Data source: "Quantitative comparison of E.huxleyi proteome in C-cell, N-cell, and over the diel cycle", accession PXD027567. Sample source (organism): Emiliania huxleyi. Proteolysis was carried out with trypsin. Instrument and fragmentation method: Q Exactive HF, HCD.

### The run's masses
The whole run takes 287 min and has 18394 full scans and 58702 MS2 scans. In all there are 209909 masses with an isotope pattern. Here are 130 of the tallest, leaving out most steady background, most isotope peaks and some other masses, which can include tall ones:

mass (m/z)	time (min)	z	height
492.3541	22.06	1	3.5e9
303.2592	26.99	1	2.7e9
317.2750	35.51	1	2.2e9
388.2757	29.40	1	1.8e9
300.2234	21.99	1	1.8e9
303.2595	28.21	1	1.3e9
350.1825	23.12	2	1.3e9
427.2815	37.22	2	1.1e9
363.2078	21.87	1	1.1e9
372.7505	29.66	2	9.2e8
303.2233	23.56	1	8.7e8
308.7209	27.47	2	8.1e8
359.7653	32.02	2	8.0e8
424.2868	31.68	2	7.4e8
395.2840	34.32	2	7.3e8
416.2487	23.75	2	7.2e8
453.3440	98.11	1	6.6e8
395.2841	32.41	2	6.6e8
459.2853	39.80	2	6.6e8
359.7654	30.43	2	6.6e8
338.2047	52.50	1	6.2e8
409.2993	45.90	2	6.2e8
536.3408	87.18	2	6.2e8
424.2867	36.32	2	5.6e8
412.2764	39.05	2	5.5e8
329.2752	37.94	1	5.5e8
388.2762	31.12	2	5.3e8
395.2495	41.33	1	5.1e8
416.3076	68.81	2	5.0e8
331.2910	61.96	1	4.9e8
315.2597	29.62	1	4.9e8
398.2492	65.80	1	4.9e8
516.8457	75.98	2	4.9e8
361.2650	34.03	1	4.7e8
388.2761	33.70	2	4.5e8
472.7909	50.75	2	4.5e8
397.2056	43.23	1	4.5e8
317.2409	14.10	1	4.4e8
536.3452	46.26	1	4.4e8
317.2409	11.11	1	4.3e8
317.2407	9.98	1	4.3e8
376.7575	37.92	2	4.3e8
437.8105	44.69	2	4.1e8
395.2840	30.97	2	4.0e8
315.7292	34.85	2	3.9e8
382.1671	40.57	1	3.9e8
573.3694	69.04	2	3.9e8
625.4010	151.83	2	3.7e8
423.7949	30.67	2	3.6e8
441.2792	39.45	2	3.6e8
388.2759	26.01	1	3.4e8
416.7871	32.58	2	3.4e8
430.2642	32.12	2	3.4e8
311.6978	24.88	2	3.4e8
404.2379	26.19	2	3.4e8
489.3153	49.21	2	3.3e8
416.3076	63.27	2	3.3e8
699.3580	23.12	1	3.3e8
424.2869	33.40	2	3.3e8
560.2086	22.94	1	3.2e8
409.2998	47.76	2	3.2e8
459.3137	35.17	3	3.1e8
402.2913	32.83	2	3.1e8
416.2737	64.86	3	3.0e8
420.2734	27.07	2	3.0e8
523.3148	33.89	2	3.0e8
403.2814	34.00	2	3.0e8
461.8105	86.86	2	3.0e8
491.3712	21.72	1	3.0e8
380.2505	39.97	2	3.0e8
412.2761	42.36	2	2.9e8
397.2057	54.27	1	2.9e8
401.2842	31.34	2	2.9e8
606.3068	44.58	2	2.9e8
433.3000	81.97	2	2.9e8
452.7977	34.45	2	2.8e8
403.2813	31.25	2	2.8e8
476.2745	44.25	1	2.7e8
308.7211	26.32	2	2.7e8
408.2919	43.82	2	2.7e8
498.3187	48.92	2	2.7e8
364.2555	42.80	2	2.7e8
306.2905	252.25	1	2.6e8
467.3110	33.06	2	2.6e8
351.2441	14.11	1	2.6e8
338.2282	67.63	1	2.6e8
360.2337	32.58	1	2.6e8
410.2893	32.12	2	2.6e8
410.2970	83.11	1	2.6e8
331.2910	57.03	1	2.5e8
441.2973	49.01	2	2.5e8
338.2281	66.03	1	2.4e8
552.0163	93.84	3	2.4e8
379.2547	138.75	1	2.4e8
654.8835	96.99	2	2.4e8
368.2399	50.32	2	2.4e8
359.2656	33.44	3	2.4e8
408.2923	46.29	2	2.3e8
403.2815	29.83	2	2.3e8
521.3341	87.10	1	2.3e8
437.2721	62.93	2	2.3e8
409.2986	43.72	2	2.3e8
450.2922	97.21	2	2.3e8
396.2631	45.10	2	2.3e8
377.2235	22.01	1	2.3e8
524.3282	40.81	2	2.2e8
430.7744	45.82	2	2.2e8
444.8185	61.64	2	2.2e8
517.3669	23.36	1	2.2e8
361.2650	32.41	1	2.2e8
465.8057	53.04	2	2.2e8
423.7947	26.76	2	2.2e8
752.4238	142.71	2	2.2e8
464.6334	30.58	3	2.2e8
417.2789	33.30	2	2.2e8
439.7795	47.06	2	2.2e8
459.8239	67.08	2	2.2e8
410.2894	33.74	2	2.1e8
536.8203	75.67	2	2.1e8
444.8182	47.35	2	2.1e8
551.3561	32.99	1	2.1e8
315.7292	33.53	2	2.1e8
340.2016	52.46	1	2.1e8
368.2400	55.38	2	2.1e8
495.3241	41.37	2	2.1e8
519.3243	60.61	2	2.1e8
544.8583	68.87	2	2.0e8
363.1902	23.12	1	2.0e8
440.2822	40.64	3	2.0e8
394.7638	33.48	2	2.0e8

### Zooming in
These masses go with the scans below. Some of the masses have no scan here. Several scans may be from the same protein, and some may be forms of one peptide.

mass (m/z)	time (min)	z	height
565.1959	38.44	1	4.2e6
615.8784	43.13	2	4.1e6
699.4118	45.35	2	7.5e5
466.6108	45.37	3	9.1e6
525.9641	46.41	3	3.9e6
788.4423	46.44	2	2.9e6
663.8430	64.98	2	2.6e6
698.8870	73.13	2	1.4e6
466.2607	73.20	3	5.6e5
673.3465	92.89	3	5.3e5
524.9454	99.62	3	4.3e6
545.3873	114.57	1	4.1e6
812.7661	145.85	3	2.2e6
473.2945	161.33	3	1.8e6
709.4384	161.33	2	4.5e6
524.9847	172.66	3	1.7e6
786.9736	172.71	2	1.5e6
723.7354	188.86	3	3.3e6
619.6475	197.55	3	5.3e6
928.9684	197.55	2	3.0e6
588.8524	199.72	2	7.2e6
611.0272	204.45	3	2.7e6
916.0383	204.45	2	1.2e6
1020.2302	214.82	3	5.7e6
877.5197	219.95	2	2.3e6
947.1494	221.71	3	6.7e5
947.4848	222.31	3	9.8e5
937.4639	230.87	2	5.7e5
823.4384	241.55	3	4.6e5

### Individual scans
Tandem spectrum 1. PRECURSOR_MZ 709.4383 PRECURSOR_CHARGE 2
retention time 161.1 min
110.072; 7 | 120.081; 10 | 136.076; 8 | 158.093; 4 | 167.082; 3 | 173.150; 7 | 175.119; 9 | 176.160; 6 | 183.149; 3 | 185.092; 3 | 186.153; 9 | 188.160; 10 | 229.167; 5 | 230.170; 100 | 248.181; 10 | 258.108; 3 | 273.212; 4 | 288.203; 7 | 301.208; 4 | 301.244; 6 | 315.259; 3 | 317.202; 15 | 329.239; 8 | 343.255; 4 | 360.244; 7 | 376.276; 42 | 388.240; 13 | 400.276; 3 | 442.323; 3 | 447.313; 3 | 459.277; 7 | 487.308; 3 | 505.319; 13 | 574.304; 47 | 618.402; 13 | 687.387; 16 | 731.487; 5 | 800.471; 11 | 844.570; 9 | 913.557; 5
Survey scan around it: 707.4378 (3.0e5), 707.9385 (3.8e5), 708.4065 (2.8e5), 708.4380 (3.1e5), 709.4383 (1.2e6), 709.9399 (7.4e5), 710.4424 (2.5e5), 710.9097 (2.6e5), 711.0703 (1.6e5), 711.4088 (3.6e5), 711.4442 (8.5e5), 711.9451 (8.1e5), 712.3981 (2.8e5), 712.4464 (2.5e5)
Peptide candidates:
1. (tmt)-SAADLLLEK(tmt) - almost certain
Assigned peaks:
230.170 intact tag
258.108 int. AAD
317.202 b1
360.244 a2
376.276 y1
388.240 b2
459.277 b3
487.308 y2-H2O
505.319 y2
574.304 b4
618.402 y3
687.387 b5
731.487 y4
800.471 b6
844.570 y5
913.557 b7

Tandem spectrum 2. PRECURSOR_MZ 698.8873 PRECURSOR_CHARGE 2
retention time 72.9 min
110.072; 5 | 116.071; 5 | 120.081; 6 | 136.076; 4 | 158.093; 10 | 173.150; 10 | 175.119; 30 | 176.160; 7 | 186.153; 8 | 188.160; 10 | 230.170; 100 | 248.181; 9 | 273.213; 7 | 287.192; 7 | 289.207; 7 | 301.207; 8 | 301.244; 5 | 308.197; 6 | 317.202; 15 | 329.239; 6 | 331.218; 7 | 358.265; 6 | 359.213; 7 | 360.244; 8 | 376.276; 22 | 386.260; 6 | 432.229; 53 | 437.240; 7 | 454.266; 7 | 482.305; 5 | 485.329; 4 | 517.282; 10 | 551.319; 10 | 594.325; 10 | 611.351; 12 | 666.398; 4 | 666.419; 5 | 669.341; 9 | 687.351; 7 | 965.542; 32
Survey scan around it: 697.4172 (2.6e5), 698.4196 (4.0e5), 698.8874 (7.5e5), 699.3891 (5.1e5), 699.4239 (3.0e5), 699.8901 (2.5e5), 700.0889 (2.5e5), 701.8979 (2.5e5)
Peptide candidates:
1. (tmt)-SDPASVPPLER - almost certain
Assigned peaks:
158.093 y1-NH3
175.119 y1
230.170 intact tag
289.207 a1
308.197 int. PPL
317.202 b1
432.229 b2
437.240 int. PPLE
594.325 y5-NH3
611.351 y5
669.341 b5-H2O
687.351 b5
965.542 y9

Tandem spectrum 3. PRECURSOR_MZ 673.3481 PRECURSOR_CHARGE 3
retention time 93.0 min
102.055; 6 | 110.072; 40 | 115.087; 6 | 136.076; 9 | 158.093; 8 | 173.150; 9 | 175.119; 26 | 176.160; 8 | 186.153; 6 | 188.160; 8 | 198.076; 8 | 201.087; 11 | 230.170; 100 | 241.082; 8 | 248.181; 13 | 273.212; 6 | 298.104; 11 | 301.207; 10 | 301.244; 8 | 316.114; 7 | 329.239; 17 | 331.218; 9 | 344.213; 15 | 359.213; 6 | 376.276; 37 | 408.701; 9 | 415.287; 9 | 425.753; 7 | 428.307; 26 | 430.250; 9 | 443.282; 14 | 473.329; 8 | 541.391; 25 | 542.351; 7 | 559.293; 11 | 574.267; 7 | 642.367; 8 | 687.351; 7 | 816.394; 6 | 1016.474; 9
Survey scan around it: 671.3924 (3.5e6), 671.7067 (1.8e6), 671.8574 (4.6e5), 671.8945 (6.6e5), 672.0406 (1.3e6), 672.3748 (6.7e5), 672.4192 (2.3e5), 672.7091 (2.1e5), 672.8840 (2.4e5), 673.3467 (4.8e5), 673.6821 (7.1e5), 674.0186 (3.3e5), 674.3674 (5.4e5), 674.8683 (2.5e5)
Peptide candidates: none found

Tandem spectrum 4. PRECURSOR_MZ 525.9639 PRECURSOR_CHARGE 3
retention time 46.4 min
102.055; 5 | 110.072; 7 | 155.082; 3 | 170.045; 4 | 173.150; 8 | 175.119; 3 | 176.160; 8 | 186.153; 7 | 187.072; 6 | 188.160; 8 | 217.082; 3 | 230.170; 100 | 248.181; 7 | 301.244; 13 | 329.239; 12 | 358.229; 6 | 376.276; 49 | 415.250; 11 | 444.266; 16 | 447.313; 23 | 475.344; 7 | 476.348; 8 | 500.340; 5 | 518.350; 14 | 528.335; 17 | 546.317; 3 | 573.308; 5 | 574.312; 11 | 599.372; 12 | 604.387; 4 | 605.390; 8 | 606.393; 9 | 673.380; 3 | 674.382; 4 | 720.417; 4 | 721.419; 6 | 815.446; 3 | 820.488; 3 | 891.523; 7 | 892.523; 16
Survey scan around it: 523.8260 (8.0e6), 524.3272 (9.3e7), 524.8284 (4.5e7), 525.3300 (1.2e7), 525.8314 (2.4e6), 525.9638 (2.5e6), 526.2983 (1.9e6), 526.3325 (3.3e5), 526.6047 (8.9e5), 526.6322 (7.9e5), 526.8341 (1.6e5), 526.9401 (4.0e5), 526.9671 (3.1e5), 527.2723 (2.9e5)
Peptide candidates:
1. (tmt)-QGLATDGGEAAK(tmt) - almost certain
Assigned peaks:
102.055 Imm-E
230.170 intact tag
358.229 b1
376.276 y1
415.250 b2
447.313 y2
500.340 a3
518.350 y3
528.335 b3
599.372 b4
815.446 b6

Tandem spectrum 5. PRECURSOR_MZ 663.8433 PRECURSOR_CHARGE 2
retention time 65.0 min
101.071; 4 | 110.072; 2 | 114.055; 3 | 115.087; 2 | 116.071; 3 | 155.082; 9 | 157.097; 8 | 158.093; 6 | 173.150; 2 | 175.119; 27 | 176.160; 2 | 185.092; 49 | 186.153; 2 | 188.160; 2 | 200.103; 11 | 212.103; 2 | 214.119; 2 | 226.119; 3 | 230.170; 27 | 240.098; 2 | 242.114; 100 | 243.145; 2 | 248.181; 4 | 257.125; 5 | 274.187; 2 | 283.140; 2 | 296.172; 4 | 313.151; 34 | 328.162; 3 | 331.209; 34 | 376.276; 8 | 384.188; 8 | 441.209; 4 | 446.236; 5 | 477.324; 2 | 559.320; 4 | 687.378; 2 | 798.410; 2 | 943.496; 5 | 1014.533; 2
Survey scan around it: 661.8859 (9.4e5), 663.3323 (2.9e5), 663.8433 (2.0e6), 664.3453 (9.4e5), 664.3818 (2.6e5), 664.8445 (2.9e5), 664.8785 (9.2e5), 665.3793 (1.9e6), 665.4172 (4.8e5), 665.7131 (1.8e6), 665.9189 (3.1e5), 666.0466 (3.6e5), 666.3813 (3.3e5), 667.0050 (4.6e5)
Peptide candidates:
1. (ac)-AAGAAGAQQIDGVR - almost certain
Assigned peaks:
101.071 Imm-Q
114.055 b1
157.097 a2
158.093 y1-NH3
175.119 y1
185.092 b2
200.103 int. AQ
214.119 a3
242.114 b3
257.125 int. QQ
274.187 y2
313.151 b4
328.162 int. AQQ
331.209 y3
384.188 b5
441.209 b6
446.236 y4
559.320 y5
687.378 y6
798.410 y7-NH3
943.496 y9
1014.533 y10

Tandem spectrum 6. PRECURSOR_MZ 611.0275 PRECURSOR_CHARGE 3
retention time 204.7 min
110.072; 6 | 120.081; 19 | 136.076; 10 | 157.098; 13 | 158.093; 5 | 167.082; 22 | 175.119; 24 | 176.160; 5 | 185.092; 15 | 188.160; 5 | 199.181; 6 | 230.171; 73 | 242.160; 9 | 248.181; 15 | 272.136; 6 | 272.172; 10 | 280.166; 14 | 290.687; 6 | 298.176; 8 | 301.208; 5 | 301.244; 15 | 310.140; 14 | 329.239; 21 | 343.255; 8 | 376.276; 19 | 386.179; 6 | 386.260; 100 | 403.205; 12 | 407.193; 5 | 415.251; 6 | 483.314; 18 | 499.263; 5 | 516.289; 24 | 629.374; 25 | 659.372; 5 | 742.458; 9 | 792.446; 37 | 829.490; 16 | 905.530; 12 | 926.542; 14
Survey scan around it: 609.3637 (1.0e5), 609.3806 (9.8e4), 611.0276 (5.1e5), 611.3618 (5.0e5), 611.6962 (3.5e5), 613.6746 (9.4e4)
Peptide candidates:
1. (tmt)-VGPPPDLPSLLLNNR - almost certain
Assigned peaks:
157.098 int. PS-CO
158.093 y1-NH3
167.082 int. PS-H2O
175.119 y1
185.092 int. PS
230.171 intact tag
272.136 y2-NH3
280.166 int. LPS-H2O
298.176 int. LPS
301.244 a1
310.140 int. PPD
329.239 b1
386.179 y3-NH3
386.260 b2
403.205 y3
407.193 int. PPPD
415.251 y7++
483.314 b3
499.263 y4-NH3
516.289 y4
629.374 y5
742.458 y6
792.446 b6
829.490 y7
905.530 b7
926.542 y8

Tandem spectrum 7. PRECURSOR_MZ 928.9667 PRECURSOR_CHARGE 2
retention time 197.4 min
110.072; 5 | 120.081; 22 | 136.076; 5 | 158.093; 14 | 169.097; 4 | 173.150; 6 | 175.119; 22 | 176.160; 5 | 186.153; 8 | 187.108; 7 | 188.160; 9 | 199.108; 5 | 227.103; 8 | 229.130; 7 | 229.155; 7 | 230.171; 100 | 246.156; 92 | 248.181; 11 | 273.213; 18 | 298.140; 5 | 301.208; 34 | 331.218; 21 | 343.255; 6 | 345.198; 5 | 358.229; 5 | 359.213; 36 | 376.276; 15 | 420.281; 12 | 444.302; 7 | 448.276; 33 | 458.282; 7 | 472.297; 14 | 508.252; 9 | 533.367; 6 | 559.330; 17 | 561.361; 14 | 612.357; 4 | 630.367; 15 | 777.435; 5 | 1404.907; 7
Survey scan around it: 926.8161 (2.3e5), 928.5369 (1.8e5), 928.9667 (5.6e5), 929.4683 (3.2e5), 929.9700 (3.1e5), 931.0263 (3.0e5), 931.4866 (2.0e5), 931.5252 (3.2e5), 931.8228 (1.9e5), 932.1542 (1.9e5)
Peptide candidates:
1. (tmt)-ELSAFEGSLADFDAR - almost certain
Assigned peaks:
120.081 Imm-F
158.093 y1-NH3
175.119 y1
229.130 y2-NH3
230.171 intact tag
246.156 y2
331.218 a1
359.213 b1
444.302 a2
472.297 b2
508.252 y4
559.330 b3
612.357 b4-H2O
630.367 b4
777.435 b5

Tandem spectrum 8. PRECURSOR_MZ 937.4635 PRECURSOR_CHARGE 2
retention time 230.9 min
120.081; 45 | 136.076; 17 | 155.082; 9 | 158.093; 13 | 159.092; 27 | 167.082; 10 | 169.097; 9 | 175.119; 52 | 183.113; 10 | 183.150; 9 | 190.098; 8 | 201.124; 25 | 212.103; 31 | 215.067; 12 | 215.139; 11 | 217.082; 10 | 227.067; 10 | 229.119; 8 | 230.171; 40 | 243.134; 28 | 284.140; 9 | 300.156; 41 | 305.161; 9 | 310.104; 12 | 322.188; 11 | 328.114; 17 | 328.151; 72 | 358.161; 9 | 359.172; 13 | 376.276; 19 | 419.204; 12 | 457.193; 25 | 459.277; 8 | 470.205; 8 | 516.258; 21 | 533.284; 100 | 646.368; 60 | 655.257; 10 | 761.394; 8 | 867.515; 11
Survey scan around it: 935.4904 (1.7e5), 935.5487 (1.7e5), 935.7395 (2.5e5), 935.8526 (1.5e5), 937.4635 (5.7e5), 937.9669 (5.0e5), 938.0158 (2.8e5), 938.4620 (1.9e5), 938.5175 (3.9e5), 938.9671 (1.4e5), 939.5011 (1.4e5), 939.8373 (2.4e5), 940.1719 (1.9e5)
Peptide candidates:
1. (ac)-GDLEDTIEVVDLPNFR - almost certain
Assigned peaks:
120.081 Imm-F
158.093 y1-NH3
175.119 y1
201.124 int. DL-CO
212.103 int. PN
215.067 b2
215.139 int. TI
217.082 int. DT
229.119 int. DL
243.134 int. LE
300.156 a3
305.161 y2-NH3
322.188 y2
328.151 b3
358.161 int. DLE
359.172 int. PNF
419.204 y3-NH3
457.193 b4
516.258 y4-NH3
533.284 y4
646.368 y5
655.257 b6-H2O
761.394 y6

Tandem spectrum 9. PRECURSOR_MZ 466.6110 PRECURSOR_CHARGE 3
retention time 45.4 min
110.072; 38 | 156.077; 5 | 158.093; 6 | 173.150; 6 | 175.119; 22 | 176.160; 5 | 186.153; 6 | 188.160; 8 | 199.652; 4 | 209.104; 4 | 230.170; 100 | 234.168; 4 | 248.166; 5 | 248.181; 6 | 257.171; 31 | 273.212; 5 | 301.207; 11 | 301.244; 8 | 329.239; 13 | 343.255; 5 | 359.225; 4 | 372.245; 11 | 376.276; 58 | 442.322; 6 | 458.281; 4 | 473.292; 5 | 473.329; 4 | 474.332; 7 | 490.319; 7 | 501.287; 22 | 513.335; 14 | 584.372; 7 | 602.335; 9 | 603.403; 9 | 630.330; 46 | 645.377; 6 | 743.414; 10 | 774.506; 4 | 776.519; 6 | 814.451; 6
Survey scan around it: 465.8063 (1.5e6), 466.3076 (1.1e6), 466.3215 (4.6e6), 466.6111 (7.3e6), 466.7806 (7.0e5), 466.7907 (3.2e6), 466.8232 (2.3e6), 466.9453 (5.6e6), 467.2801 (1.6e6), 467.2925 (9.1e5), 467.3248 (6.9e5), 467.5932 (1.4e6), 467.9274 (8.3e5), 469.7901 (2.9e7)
Peptide candidates:
1. (tmt)-AAEELAAHK(tmt) - almost certain
Assigned peaks:
110.072 Imm-H
209.104 int. AH
230.170 intact tag
257.171 y2++
273.212 a1
301.207 b1
372.245 b2
376.276 y1
473.292 a3
501.287 b3
513.335 y2
584.372 y3
602.335 a4
630.330 b4
743.414 b5
814.451 b6

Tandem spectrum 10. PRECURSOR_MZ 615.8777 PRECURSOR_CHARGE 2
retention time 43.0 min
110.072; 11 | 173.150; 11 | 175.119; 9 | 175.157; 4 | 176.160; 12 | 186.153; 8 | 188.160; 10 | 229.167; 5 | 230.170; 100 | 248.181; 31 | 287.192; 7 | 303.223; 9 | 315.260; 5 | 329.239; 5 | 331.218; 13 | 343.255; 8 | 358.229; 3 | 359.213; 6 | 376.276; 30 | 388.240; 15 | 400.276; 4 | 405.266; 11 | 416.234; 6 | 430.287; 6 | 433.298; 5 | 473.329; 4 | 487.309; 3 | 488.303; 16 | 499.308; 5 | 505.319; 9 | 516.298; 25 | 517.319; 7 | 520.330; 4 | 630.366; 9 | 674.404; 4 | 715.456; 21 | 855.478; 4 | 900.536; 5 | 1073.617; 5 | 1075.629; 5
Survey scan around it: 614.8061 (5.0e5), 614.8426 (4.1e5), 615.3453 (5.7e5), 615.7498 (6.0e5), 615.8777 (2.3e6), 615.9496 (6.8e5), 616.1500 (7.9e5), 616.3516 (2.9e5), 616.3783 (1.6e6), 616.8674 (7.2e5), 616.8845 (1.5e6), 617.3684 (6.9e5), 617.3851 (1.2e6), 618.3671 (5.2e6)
Peptide candidates:
1. (tmt)-TGQPLEK(tmt) - almost certain
Assigned peaks:
230.170 intact tag
303.223 a1
331.218 b1
358.229 y4++
376.276 y1
388.240 b2
487.309 y2-H2O
488.303 a3
505.319 y2
516.298 b3
715.456 y4
855.478 b6
900.536 y6

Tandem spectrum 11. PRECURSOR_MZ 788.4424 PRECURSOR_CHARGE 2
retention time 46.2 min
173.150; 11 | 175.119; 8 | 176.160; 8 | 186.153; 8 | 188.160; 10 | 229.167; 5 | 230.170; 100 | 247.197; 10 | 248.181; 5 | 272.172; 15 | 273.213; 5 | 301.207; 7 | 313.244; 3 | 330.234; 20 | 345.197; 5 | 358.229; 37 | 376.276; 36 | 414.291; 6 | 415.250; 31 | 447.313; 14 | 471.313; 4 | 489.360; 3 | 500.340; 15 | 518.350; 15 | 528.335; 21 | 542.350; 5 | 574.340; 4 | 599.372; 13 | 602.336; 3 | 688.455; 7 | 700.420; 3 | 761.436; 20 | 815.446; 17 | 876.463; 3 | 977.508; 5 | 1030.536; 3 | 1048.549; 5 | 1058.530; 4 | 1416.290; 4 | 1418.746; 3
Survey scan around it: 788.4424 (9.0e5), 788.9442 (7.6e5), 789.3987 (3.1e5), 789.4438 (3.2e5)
Same neutral mass as scan 4, at another charge and at about the same time. The peaks in common include that scan's b1, b2, b3, b4, b6, y1, y2 and y3.
Peptide candidates:
1. (tmt)-QGLATDGGEAAK(tmt) - almost certain
Assigned peaks:
230.170 intact tag
330.234 a1
358.229 b1
376.276 y1
415.250 b2
447.313 y2
500.340 a3
518.350 y3
528.335 b3
599.372 b4
700.420 b5
761.436 y6
815.446 b6
876.463 y7
977.508 y8
1030.536 y9-H2O
1048.549 y9
1058.530 b9

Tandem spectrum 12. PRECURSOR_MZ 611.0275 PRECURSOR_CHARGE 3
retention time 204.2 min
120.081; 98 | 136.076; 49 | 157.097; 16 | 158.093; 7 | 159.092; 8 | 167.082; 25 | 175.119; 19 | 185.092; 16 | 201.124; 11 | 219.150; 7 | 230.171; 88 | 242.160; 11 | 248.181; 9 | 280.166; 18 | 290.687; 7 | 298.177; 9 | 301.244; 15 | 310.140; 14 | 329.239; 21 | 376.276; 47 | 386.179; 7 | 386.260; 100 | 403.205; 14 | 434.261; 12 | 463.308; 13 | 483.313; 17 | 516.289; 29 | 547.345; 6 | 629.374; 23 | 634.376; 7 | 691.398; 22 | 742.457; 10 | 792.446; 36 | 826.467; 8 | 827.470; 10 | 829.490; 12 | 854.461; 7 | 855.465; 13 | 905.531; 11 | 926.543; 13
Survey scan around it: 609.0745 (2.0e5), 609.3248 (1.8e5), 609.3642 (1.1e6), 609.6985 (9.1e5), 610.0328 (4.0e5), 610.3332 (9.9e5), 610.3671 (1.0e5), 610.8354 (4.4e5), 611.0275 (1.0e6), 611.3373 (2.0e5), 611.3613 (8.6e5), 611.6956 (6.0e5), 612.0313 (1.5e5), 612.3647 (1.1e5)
The same precursor as scan 6. The peaks in common include scan 6's b7, y1, y3, y4, y5, y6, y7 and y8.
Peptide candidates:
1. (tmt)-VGPPPDLPSLLLNNR - almost certain
Assigned peaks:
158.093 y1-NH3
175.119 y1
230.171 intact tag
280.166 int. LPS-H2O
298.177 int. LPS
301.244 a1
310.140 int. PPD
329.239 b1
386.179 y3-NH3
386.260 b2
403.205 y3
483.313 b3
516.289 y4
629.374 y5
742.457 y6
792.446 b6
829.490 y7
905.531 b7
926.543 y8

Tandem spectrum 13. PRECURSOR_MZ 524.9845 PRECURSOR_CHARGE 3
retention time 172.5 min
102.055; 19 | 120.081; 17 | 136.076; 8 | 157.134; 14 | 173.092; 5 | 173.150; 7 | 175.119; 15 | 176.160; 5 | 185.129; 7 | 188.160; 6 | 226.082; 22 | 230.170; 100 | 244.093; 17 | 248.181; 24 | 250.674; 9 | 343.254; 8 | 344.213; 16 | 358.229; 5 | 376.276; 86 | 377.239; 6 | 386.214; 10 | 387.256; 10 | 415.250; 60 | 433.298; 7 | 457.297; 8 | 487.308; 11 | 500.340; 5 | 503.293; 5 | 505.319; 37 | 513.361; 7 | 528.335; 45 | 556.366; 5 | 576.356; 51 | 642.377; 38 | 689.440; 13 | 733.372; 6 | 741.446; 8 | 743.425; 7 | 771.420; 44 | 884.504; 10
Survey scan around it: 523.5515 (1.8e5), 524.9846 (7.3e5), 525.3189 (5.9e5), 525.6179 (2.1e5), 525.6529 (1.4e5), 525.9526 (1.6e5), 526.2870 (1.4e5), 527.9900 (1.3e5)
Peptide candidates:
1. (tmt)-NAINELLAEK(tmt) - almost certain
Assigned peaks:
102.055 Imm-E
157.134 int. AI-CO
185.129 int. AI
226.082 int. NE-H2O
230.170 intact tag
244.093 int. NE
344.213 b1
376.276 y1
387.256 a2
415.250 b2
487.308 y2-H2O
500.340 a3
505.319 y2
528.335 b3
576.356 y3
642.377 b4
689.440 y4
743.425 a5
771.420 b5
884.504 b6

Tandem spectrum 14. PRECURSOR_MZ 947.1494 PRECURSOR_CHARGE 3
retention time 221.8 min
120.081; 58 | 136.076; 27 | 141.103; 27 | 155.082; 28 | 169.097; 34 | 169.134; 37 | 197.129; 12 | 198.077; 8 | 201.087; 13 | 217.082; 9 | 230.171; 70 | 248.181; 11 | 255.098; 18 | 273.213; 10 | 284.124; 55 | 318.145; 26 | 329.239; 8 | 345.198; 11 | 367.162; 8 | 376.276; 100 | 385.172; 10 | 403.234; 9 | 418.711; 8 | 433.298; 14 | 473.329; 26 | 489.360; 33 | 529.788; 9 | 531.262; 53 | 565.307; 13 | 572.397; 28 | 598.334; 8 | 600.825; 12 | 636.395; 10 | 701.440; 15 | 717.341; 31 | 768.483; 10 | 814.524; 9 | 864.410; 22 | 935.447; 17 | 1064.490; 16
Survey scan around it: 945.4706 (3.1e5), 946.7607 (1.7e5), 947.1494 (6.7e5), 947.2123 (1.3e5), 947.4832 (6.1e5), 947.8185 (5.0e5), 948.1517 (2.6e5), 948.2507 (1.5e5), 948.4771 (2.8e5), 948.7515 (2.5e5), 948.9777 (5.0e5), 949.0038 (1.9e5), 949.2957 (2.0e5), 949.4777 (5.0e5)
Peptide candidates:
1. (tmt)-DADWFAEPVPADTPGYLEM(ox)IK(tmt) - almost certain
Assigned peaks:
120.081 Imm-F
136.076 Imm-Y
141.103 int. PA-CO
155.082 int. PG
169.097 int. PA
169.134 int. PV-CO
197.129 int. PV
201.087 int. AE
217.082 int. DT
230.171 intact tag
284.124 int. PAD
318.145 int. PGY
345.198 b1
376.276 y1
385.172 int. PADT
489.360 y2
531.262 b3
572.397 y3-CH4SO
598.334 y8++
636.395 y3
701.440 y4-CH4SO
717.341 b4
814.524 y5-CH4SO
864.410 b5
935.447 b6
1064.490 b7

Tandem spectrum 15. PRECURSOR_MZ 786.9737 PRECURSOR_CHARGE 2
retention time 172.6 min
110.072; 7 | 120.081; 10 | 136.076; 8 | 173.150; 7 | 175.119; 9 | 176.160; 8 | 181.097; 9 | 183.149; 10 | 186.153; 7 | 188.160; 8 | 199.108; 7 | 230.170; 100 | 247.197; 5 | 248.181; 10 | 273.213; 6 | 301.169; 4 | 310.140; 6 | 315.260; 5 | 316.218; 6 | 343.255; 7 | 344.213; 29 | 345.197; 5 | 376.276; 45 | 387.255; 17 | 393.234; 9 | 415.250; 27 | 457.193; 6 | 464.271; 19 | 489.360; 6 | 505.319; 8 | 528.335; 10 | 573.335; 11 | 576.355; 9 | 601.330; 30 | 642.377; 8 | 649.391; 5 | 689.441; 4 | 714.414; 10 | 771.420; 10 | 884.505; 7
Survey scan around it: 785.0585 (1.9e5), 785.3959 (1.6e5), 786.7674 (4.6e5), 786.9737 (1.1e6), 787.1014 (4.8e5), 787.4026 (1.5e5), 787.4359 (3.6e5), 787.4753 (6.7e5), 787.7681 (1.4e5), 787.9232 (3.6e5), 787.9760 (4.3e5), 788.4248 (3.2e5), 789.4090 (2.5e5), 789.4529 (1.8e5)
Same neutral mass as scan 13, in a different charge state and at about the same time. Recurring here: scan 13's b3, b4, b5, b6, y1, y2, y3 and y4.
Peptide candidates:
1. (tmt)-NAINELLAEK(tmt) - almost certain
Assigned peaks:
230.170 intact tag
316.218 a1
344.213 b1
376.276 y1
387.255 a2
415.250 b2
505.319 y2
528.335 b3
576.355 y3
642.377 b4
689.441 y4
771.420 b5
884.505 b6

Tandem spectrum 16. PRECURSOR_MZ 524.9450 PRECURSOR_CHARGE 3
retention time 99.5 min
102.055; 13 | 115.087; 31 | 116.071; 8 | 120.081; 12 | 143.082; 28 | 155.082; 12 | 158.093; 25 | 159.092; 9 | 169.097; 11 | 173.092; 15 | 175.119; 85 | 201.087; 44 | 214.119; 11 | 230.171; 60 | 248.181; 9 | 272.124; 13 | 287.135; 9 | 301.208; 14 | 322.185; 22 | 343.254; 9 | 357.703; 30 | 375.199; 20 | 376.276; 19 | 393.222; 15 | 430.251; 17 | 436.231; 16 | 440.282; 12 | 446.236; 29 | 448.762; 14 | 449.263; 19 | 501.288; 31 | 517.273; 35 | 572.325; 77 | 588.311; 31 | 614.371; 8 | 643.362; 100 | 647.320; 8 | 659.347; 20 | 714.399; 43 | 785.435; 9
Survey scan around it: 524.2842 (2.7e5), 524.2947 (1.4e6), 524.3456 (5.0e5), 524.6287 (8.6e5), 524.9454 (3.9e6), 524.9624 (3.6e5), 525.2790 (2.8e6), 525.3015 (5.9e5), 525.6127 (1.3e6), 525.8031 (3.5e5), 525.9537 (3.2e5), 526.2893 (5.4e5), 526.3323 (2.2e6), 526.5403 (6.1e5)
Peptide candidates:
1. (tmt)-AEAAAAAEAAAAAER - almost certain
Assigned peaks:
102.055 Imm-E
115.087 int. AA-CO
143.082 int. AA
158.093 y1-NH3
173.092 int. EA-CO
175.119 y1
201.087 int. EA
214.119 int. AAA
230.171 intact tag
272.124 int. EAA
287.135 y2-NH3
301.208 b1
375.199 y3
430.251 b2
446.236 y4
501.288 b3
517.273 y5
572.325 b4
588.311 y6
643.362 b5
659.347 y7
714.399 b6
785.435 b7

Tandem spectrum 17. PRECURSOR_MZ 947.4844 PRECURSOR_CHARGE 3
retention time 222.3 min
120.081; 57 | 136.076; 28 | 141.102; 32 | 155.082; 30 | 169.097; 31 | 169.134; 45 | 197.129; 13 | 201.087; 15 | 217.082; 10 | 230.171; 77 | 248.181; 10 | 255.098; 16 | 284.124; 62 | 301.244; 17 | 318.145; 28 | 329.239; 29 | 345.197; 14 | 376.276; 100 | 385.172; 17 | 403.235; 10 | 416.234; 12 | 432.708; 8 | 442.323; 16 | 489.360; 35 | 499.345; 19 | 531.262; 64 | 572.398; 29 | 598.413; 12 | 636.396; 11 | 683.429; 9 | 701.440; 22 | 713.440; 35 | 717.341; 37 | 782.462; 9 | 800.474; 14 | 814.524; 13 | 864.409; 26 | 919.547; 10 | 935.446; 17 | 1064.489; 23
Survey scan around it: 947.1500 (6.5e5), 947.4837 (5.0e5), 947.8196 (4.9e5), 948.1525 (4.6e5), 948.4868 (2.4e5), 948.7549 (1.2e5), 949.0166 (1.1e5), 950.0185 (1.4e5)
Peptide candidates:
1. (tmt)-DADWFAEPVPADTPGYLEM(ox)IK(tmt) isolated at M+1 - almost certain
Assigned peaks:
120.081 Imm-F
136.076 Imm-Y
230.171 intact tag
284.124 int. PAD
318.145 int. PGY
345.197 b1
376.276 y1
385.172 int. PADT
416.234 b2
489.360 y2
531.262 b3
572.398 y3-CH4SO
636.396 y3
701.440 y4-CH4SO
717.341 b4
814.524 y5-CH4SO
864.409 b5
935.446 b6
1064.489 b7

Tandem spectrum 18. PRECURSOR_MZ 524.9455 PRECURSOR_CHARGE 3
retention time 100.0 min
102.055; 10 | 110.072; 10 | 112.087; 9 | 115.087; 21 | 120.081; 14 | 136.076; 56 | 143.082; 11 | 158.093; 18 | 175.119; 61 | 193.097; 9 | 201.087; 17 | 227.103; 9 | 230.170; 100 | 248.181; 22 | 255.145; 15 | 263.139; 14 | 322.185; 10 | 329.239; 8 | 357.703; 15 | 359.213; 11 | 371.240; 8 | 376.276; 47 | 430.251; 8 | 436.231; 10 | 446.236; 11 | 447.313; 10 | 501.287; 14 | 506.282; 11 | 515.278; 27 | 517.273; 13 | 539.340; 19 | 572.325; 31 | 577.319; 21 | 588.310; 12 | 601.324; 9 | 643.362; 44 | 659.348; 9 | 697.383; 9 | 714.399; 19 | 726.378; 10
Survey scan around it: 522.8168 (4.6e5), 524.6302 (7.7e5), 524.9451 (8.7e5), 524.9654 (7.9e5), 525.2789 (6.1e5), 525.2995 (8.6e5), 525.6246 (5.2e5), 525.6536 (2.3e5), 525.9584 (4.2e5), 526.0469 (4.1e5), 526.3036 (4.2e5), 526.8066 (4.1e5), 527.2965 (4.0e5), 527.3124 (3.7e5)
Same precursor as scan 16. Recurring here: scan 16's b4, b5, b6, y1, y4, y5, y6 and y7.
Peptide candidates:
1. (tmt)-AEAAAAAEAAAAAER - almost certain
Assigned peaks:
102.055 Imm-E
112.087 Imm-R-NH3
158.093 y1-NH3
175.119 y1
230.170 intact tag
430.251 b2
446.236 y4
501.287 b3
517.273 y5
572.325 b4
588.310 y6
643.362 b5
659.348 y7
714.399 b6

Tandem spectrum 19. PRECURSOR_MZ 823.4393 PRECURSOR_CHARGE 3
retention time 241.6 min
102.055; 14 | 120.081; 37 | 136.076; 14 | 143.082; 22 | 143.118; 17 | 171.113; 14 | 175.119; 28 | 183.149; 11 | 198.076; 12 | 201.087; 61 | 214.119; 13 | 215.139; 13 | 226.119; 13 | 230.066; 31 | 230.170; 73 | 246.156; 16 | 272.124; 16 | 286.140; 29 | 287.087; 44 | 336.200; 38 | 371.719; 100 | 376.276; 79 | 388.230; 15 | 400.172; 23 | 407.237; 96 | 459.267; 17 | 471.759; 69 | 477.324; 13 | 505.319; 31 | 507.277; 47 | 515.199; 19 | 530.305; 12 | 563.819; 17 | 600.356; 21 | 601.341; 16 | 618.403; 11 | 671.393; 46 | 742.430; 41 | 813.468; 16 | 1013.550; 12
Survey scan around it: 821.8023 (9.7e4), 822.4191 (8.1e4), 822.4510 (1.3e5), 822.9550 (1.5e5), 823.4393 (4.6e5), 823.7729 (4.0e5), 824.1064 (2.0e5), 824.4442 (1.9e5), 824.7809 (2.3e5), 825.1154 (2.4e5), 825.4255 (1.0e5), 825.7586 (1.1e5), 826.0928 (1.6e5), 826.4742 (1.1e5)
Peptide candidates:
1. (tmt)-VAAEAAAEALAAGEAAAAEAAAAAAR - highly likely
Assigned peaks:
102.055 Imm-E
175.119 y1
230.170 intact tag
246.156 y2
388.230 y4
459.267 y5
530.305 y6
600.356 b4
601.341 y7
671.393 b5
742.430 b6
813.468 b7
1013.550 b9

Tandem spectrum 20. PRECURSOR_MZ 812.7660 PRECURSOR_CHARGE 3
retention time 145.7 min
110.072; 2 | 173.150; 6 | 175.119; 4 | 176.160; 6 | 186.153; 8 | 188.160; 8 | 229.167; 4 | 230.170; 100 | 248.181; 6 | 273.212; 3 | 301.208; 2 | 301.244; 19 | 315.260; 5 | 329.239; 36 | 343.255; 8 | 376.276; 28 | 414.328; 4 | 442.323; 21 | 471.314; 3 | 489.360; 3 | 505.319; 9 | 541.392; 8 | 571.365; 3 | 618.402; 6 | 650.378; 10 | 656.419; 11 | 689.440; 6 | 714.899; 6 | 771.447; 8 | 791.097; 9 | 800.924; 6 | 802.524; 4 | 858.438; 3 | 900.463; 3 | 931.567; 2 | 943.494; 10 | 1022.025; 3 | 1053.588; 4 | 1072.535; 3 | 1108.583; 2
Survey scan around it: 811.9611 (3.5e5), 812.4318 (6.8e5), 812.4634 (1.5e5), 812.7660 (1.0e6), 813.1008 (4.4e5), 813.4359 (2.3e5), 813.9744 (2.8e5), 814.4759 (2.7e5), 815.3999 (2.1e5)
Peptide candidates:
1. (tmt)-VIVDDGDEM(ox)REELAIEK(tmt) isolated at M+1 - almost certain
Assigned peaks:
230.170 intact tag
301.244 a1
329.239 b1
376.276 y1
414.328 a2
442.323 b2
505.319 y2
541.392 b3
618.402 y3
656.419 b4
689.440 y4
771.447 b5
791.097 p-CH4SO+++
802.524 y5
931.567 y6
943.494 b7
1072.535 b8

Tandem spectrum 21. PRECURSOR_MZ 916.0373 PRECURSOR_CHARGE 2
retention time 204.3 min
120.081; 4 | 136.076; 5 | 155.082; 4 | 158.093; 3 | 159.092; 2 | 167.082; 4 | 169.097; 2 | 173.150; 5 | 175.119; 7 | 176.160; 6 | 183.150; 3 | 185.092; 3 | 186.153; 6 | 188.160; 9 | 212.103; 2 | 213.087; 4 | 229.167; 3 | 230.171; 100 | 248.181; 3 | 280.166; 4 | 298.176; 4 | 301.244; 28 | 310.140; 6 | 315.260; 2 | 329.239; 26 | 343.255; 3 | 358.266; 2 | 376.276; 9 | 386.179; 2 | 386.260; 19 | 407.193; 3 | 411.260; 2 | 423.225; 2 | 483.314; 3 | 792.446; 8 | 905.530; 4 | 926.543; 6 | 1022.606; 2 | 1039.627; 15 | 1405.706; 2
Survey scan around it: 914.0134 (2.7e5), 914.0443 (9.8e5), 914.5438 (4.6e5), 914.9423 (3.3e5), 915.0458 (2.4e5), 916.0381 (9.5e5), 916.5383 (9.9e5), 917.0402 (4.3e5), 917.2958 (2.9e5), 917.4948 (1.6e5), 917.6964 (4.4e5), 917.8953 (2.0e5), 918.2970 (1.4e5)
The same neutral mass as scan 6, in a different charge state and at about the same time. Recurring here: that scan's b1, b2, b3, b6, b7, y1 and y8.
Peptide candidates:
1. (tmt)-VGPPPDLPSLLLNNR - highly likely
Assigned peaks:
158.093 y1-NH3
175.119 y1
230.171 intact tag
280.166 int. LPS-H2O
298.176 int. LPS
301.244 a1
310.140 int. PPD
329.239 b1
358.266 a2
386.179 y3-NH3
386.260 b2
407.193 int. PPPD
411.260 int. LPSL
423.225 int. PPDL
483.314 b3
792.446 b6
905.530 b7
926.543 y8
1022.606 y9-NH3
1039.627 y9

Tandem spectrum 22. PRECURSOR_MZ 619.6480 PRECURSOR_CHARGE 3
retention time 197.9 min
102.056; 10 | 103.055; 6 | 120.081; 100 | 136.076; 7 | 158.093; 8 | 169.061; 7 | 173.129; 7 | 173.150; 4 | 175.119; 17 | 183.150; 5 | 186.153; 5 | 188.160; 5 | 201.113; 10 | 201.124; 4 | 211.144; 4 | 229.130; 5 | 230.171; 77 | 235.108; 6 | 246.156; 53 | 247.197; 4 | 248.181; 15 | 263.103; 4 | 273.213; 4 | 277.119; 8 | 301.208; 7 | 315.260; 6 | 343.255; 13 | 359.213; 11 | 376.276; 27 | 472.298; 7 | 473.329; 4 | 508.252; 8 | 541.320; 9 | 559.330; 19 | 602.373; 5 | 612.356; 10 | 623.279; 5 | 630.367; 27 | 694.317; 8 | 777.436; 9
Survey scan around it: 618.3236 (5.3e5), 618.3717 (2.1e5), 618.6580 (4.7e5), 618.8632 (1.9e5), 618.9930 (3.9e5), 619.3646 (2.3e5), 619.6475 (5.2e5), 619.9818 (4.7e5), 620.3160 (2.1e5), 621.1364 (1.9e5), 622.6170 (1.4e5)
Same neutral mass as scan 7, in a different charge state. Shared peaks include that scan's b1, b2, b3, b4, b5, y1, y2 and y4.
Peptide candidates:
1. (tmt)-ELSAFEGSLADFDAR - almost certain
Assigned peaks:
102.056 Imm-E
120.081 Imm-F
158.093 y1-NH3
173.129 int. LS-CO
175.119 y1
201.124 int. LS
229.130 y2-NH3
230.171 intact tag
235.108 int. DF-CO
246.156 y2
263.103 int. DF
277.119 int. FE
359.213 b1
472.298 b2
508.252 y4
541.320 b3-H2O
559.330 b3
602.373 a4
612.356 b4-H2O
623.279 y5
630.367 b4
694.317 y6
777.436 b5

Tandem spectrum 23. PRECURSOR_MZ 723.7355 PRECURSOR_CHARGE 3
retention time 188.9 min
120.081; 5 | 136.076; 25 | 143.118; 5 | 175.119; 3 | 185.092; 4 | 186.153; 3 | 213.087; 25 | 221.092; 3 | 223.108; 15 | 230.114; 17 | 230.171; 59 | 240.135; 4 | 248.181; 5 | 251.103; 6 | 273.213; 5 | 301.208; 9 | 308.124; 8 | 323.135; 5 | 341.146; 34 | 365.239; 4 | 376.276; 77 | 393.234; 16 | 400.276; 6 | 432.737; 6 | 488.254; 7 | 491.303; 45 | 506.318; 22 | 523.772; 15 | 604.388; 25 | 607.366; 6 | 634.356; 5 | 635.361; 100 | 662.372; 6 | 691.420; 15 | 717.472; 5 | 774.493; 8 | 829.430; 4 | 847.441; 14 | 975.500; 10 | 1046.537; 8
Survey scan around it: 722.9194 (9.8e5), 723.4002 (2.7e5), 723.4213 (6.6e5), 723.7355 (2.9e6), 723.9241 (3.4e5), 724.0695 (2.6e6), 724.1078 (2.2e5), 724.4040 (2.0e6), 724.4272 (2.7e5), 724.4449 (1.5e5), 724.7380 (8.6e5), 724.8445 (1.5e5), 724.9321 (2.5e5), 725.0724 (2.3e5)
Peptide candidates:
1. (tmt)-YLEPDQAVSYGLIDK(tmt) - almost certain
Assigned peaks:
136.076 Imm-Y
185.092 int. PD-CO
213.087 int. PD
221.092 int. YG
223.108 int. SY-CO
230.171 intact tag
251.103 int. SY
308.124 int. SYG
341.146 int. PDQ
365.239 a1
376.276 y1
393.234 b1
491.303 y2
506.318 b2
604.388 y3
607.366 a3
635.361 b3
717.472 y4
774.493 y5
829.430 b5-H2O
847.441 b5
975.500 b6
1046.537 b7

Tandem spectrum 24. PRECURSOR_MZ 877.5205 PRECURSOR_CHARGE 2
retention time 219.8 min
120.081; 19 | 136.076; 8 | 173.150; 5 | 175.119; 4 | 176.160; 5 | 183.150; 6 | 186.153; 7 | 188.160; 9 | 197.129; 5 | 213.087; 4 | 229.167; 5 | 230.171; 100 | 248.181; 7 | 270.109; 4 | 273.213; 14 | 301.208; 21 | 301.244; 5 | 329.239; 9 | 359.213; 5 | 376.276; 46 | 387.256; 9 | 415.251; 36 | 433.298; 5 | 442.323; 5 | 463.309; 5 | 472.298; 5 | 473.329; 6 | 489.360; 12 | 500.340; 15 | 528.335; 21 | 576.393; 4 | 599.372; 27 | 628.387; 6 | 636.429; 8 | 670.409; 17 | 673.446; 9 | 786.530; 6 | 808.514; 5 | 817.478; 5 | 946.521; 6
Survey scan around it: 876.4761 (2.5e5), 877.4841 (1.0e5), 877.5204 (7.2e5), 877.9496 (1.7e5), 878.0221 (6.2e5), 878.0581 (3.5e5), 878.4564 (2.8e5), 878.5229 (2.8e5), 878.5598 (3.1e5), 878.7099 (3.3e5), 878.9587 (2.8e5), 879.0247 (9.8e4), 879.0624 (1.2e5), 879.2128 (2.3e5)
Peptide candidates:
1. (tmt)-ANLAAFETAFLK(tmt) - almost certain
Assigned peaks:
120.081 Imm-F
230.171 intact tag
273.213 a1
301.208 b1
376.276 y1
387.256 a2
415.251 b2
489.360 y2
500.340 a3
528.335 b3
599.372 b4
636.429 y3
670.409 b5
808.514 y5
817.478 b6
946.521 b7

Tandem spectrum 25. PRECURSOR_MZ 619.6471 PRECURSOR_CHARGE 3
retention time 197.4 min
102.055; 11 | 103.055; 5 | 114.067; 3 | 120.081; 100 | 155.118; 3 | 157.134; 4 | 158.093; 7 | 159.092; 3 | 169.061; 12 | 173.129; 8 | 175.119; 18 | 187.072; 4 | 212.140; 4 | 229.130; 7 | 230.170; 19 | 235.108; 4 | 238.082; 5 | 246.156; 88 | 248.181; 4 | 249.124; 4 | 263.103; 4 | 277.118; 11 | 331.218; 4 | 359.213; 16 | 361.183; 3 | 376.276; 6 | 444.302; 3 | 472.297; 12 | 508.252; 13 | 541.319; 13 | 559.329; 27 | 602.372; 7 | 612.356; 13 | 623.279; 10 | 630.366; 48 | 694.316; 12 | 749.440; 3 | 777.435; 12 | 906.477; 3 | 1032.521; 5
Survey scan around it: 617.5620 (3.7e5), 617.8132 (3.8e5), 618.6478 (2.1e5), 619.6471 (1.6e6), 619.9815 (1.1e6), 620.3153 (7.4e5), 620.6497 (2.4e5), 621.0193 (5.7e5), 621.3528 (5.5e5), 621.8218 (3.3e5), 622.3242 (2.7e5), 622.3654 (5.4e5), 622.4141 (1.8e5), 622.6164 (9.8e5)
Same neutral mass as scan 7, in a different charge state and at about the same time. Shared peaks include scan 7's b1, b2, b3, b4, b5, y1, y2 and y4.
Peptide candidates:
1. (tmt)-ELSAFEGSLADFDAR - almost certain
Assigned peaks:
102.055 Imm-E
120.081 Imm-F
158.093 y1-NH3
169.061 int. EG-H2O
175.119 y1
187.072 int. EG
229.130 y2-NH3
230.170 intact tag
235.108 int. DF-CO
246.156 y2
249.124 int. FE-CO
263.103 int. DF
277.118 int. FE
331.218 a1
359.213 b1
361.183 y3
444.302 a2
472.297 b2
508.252 y4
541.319 b3-H2O
559.329 b3
602.372 a4
612.356 b4-H2O
623.279 y5
630.366 b4
694.316 y6
749.440 a5
777.435 b5
906.477 b6
1032.521 b8-H2O

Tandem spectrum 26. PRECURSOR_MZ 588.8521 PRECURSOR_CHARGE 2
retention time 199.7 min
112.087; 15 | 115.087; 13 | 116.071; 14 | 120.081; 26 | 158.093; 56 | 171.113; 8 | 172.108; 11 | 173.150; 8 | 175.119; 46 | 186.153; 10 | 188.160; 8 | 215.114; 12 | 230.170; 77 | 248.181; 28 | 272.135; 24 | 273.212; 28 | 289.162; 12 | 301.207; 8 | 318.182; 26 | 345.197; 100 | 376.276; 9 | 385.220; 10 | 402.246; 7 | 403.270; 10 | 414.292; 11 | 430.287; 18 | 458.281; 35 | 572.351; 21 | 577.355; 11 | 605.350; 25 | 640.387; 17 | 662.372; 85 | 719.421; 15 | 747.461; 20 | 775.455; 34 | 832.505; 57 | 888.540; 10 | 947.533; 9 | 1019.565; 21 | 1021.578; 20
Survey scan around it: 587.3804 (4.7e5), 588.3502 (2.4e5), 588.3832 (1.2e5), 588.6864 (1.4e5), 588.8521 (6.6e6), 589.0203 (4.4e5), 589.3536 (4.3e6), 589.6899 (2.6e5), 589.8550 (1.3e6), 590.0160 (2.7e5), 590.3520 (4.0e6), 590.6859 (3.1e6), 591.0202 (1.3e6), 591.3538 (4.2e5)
Peptide candidates:
1. (tmt)-DLFGLLGGR - almost certain
Assigned peaks:
112.087 Imm-R-NH3
120.081 Imm-F
158.093 y1-NH3
171.113 int. GL
175.119 y1
215.114 y2-NH3
230.170 intact tag
272.135 y3-NH3
289.162 y3
318.182 int. LFG
345.197 b1
385.220 y4-NH3
402.246 y4
430.287 a2
458.281 b2
572.351 y6
577.355 a3
605.350 b3
662.372 b4
719.421 y7
747.461 a5
775.455 b5
832.505 y8
888.540 b6

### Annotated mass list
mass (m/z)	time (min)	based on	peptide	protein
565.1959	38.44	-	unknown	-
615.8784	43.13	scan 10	(tmt)-TGQPLEK(tmt)	ATP-dependent Clp protease proteolytic subunit (A0A6V2S7V6)
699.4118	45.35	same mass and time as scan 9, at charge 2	(tmt)-AAEELAAHK(tmt)	Bromo domain-containing protein (A0A7S3T4Z0)
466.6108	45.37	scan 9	(tmt)-AAEELAAHK(tmt)	Bromo domain-containing protein (A0A7S3T4Z0)
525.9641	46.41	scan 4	(tmt)-QGLATDGGEAAK(tmt)	Bromo domain-containing protein (A0A7S3T4Z0)
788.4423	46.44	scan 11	(tmt)-QGLATDGGEAAK(tmt)	Bromo domain-containing protein (A0A7S3T4Z0)
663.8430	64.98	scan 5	(ac)-AAGAAGAQQIDGVR	ATP-dependent Clp protease proteolytic subunit (A0A6V2S7V6)
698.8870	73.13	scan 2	(tmt)-SDPASVPPLER	Bromo domain-containing protein (A0A7S3T4Z0)
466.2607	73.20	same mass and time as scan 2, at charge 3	(tmt)-SDPASVPPLER	Bromo domain-containing protein (A0A7S3T4Z0)
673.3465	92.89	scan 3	unknown	-
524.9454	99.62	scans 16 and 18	(tmt)-AEAAAAAEAAAAAER	Bromo domain-containing protein (A0A7S3T4Z0)
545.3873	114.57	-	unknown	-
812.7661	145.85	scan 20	(tmt)-VIVDDGDEM(ox)REELAIEK(tmt) isolated at M+1	Alkyl hydroperoxide reductase subunit C/ Thiol specific antioxidant domain-containing protein (R1EWC7)
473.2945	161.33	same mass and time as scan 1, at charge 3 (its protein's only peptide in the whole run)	(tmt)-SAADLLLEK(tmt)	Uncharacterized protein (A0A7S3T7G6) (rests on one peptide)
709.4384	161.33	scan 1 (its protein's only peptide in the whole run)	(tmt)-SAADLLLEK(tmt)	Uncharacterized protein (A0A7S3T7G6) (rests on one peptide)
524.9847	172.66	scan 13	(tmt)-NAINELLAEK(tmt)	ATP-dependent Clp protease proteolytic subunit (A0A6V2S7V6)
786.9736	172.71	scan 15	(tmt)-NAINELLAEK(tmt)	ATP-dependent Clp protease proteolytic subunit (A0A6V2S7V6)
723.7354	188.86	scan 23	(tmt)-YLEPDQAVSYGLIDK(tmt)	ATP-dependent Clp protease proteolytic subunit (A0A6V2S7V6)
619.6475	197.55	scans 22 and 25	(tmt)-ELSAFEGSLADFDAR	Alkyl hydroperoxide reductase subunit C/ Thiol specific antioxidant domain-containing protein (R1EWC7)
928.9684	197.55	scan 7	(tmt)-ELSAFEGSLADFDAR	Alkyl hydroperoxide reductase subunit C/ Thiol specific antioxidant domain-containing protein (R1EWC7)
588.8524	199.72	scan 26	(tmt)-DLFGLLGGR	Alkyl hydroperoxide reductase subunit C/ Thiol specific antioxidant domain-containing protein (R1EWC7)
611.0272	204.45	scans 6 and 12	(tmt)-VGPPPDLPSLLLNNR	ATP-dependent Clp protease proteolytic subunit (A0A6V2S7V6)
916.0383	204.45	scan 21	(tmt)-VGPPPDLPSLLLNNR	ATP-dependent Clp protease proteolytic subunit (A0A6V2S7V6)
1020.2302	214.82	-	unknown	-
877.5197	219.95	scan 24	(tmt)-ANLAAFETAFLK(tmt)	Bromo domain-containing protein (A0A7S3T4Z0)
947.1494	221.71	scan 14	(tmt)-DADWFAEPVPADTPGYLEM(ox)IK(tmt)	Bromo domain-containing protein (A0A7S3T4Z0)
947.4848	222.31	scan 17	(tmt)-DADWFAEPVPADTPGYLEM(ox)IK(tmt) isolated at M+1	Bromo domain-containing protein (A0A7S3T4Z0)
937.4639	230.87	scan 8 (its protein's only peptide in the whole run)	(ac)-GDLEDTIEVVDLPNFR	Eukaryotic translation initiation factor 3 subunit L (R1CDX2) (rests on one peptide)
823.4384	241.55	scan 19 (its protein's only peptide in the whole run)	(tmt)-VAAEAAAEALAAGEAAAAEAAAAAAR	RRM domain-containing protein (R1G4P6) (rests on one peptide)

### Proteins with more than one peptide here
- Scans 2, 4, 9, 11, 14, 16, 17, 18 and 24: 6 peptides of Bromo domain-containing protein (EHUX00137_LOCUS32325, A0A7S3T4Z0). These scans cover residues 164-178, 199-207, 256-266, 279-299 and 350-373 of its 390 residues.
- Scans 5, 6, 10, 12, 13, 15, 21 and 23: 5 peptides of ATP-dependent Clp protease proteolytic subunit (EHUX00137_LOCUS22427, A0A6V2S7V6). These scans cover residues 2-30, 154-170 and 180-194 of its 212 residues.
- Scans 7, 20, 22, 25 and 26: 3 peptides of Alkyl hydroperoxide reductase subunit C/ Thiol specific antioxidant domain-containing protein (EMIHUDRAFT_443238, R1EWC7). These scans cover residues 39-53 and 75-100 of its 164 residues.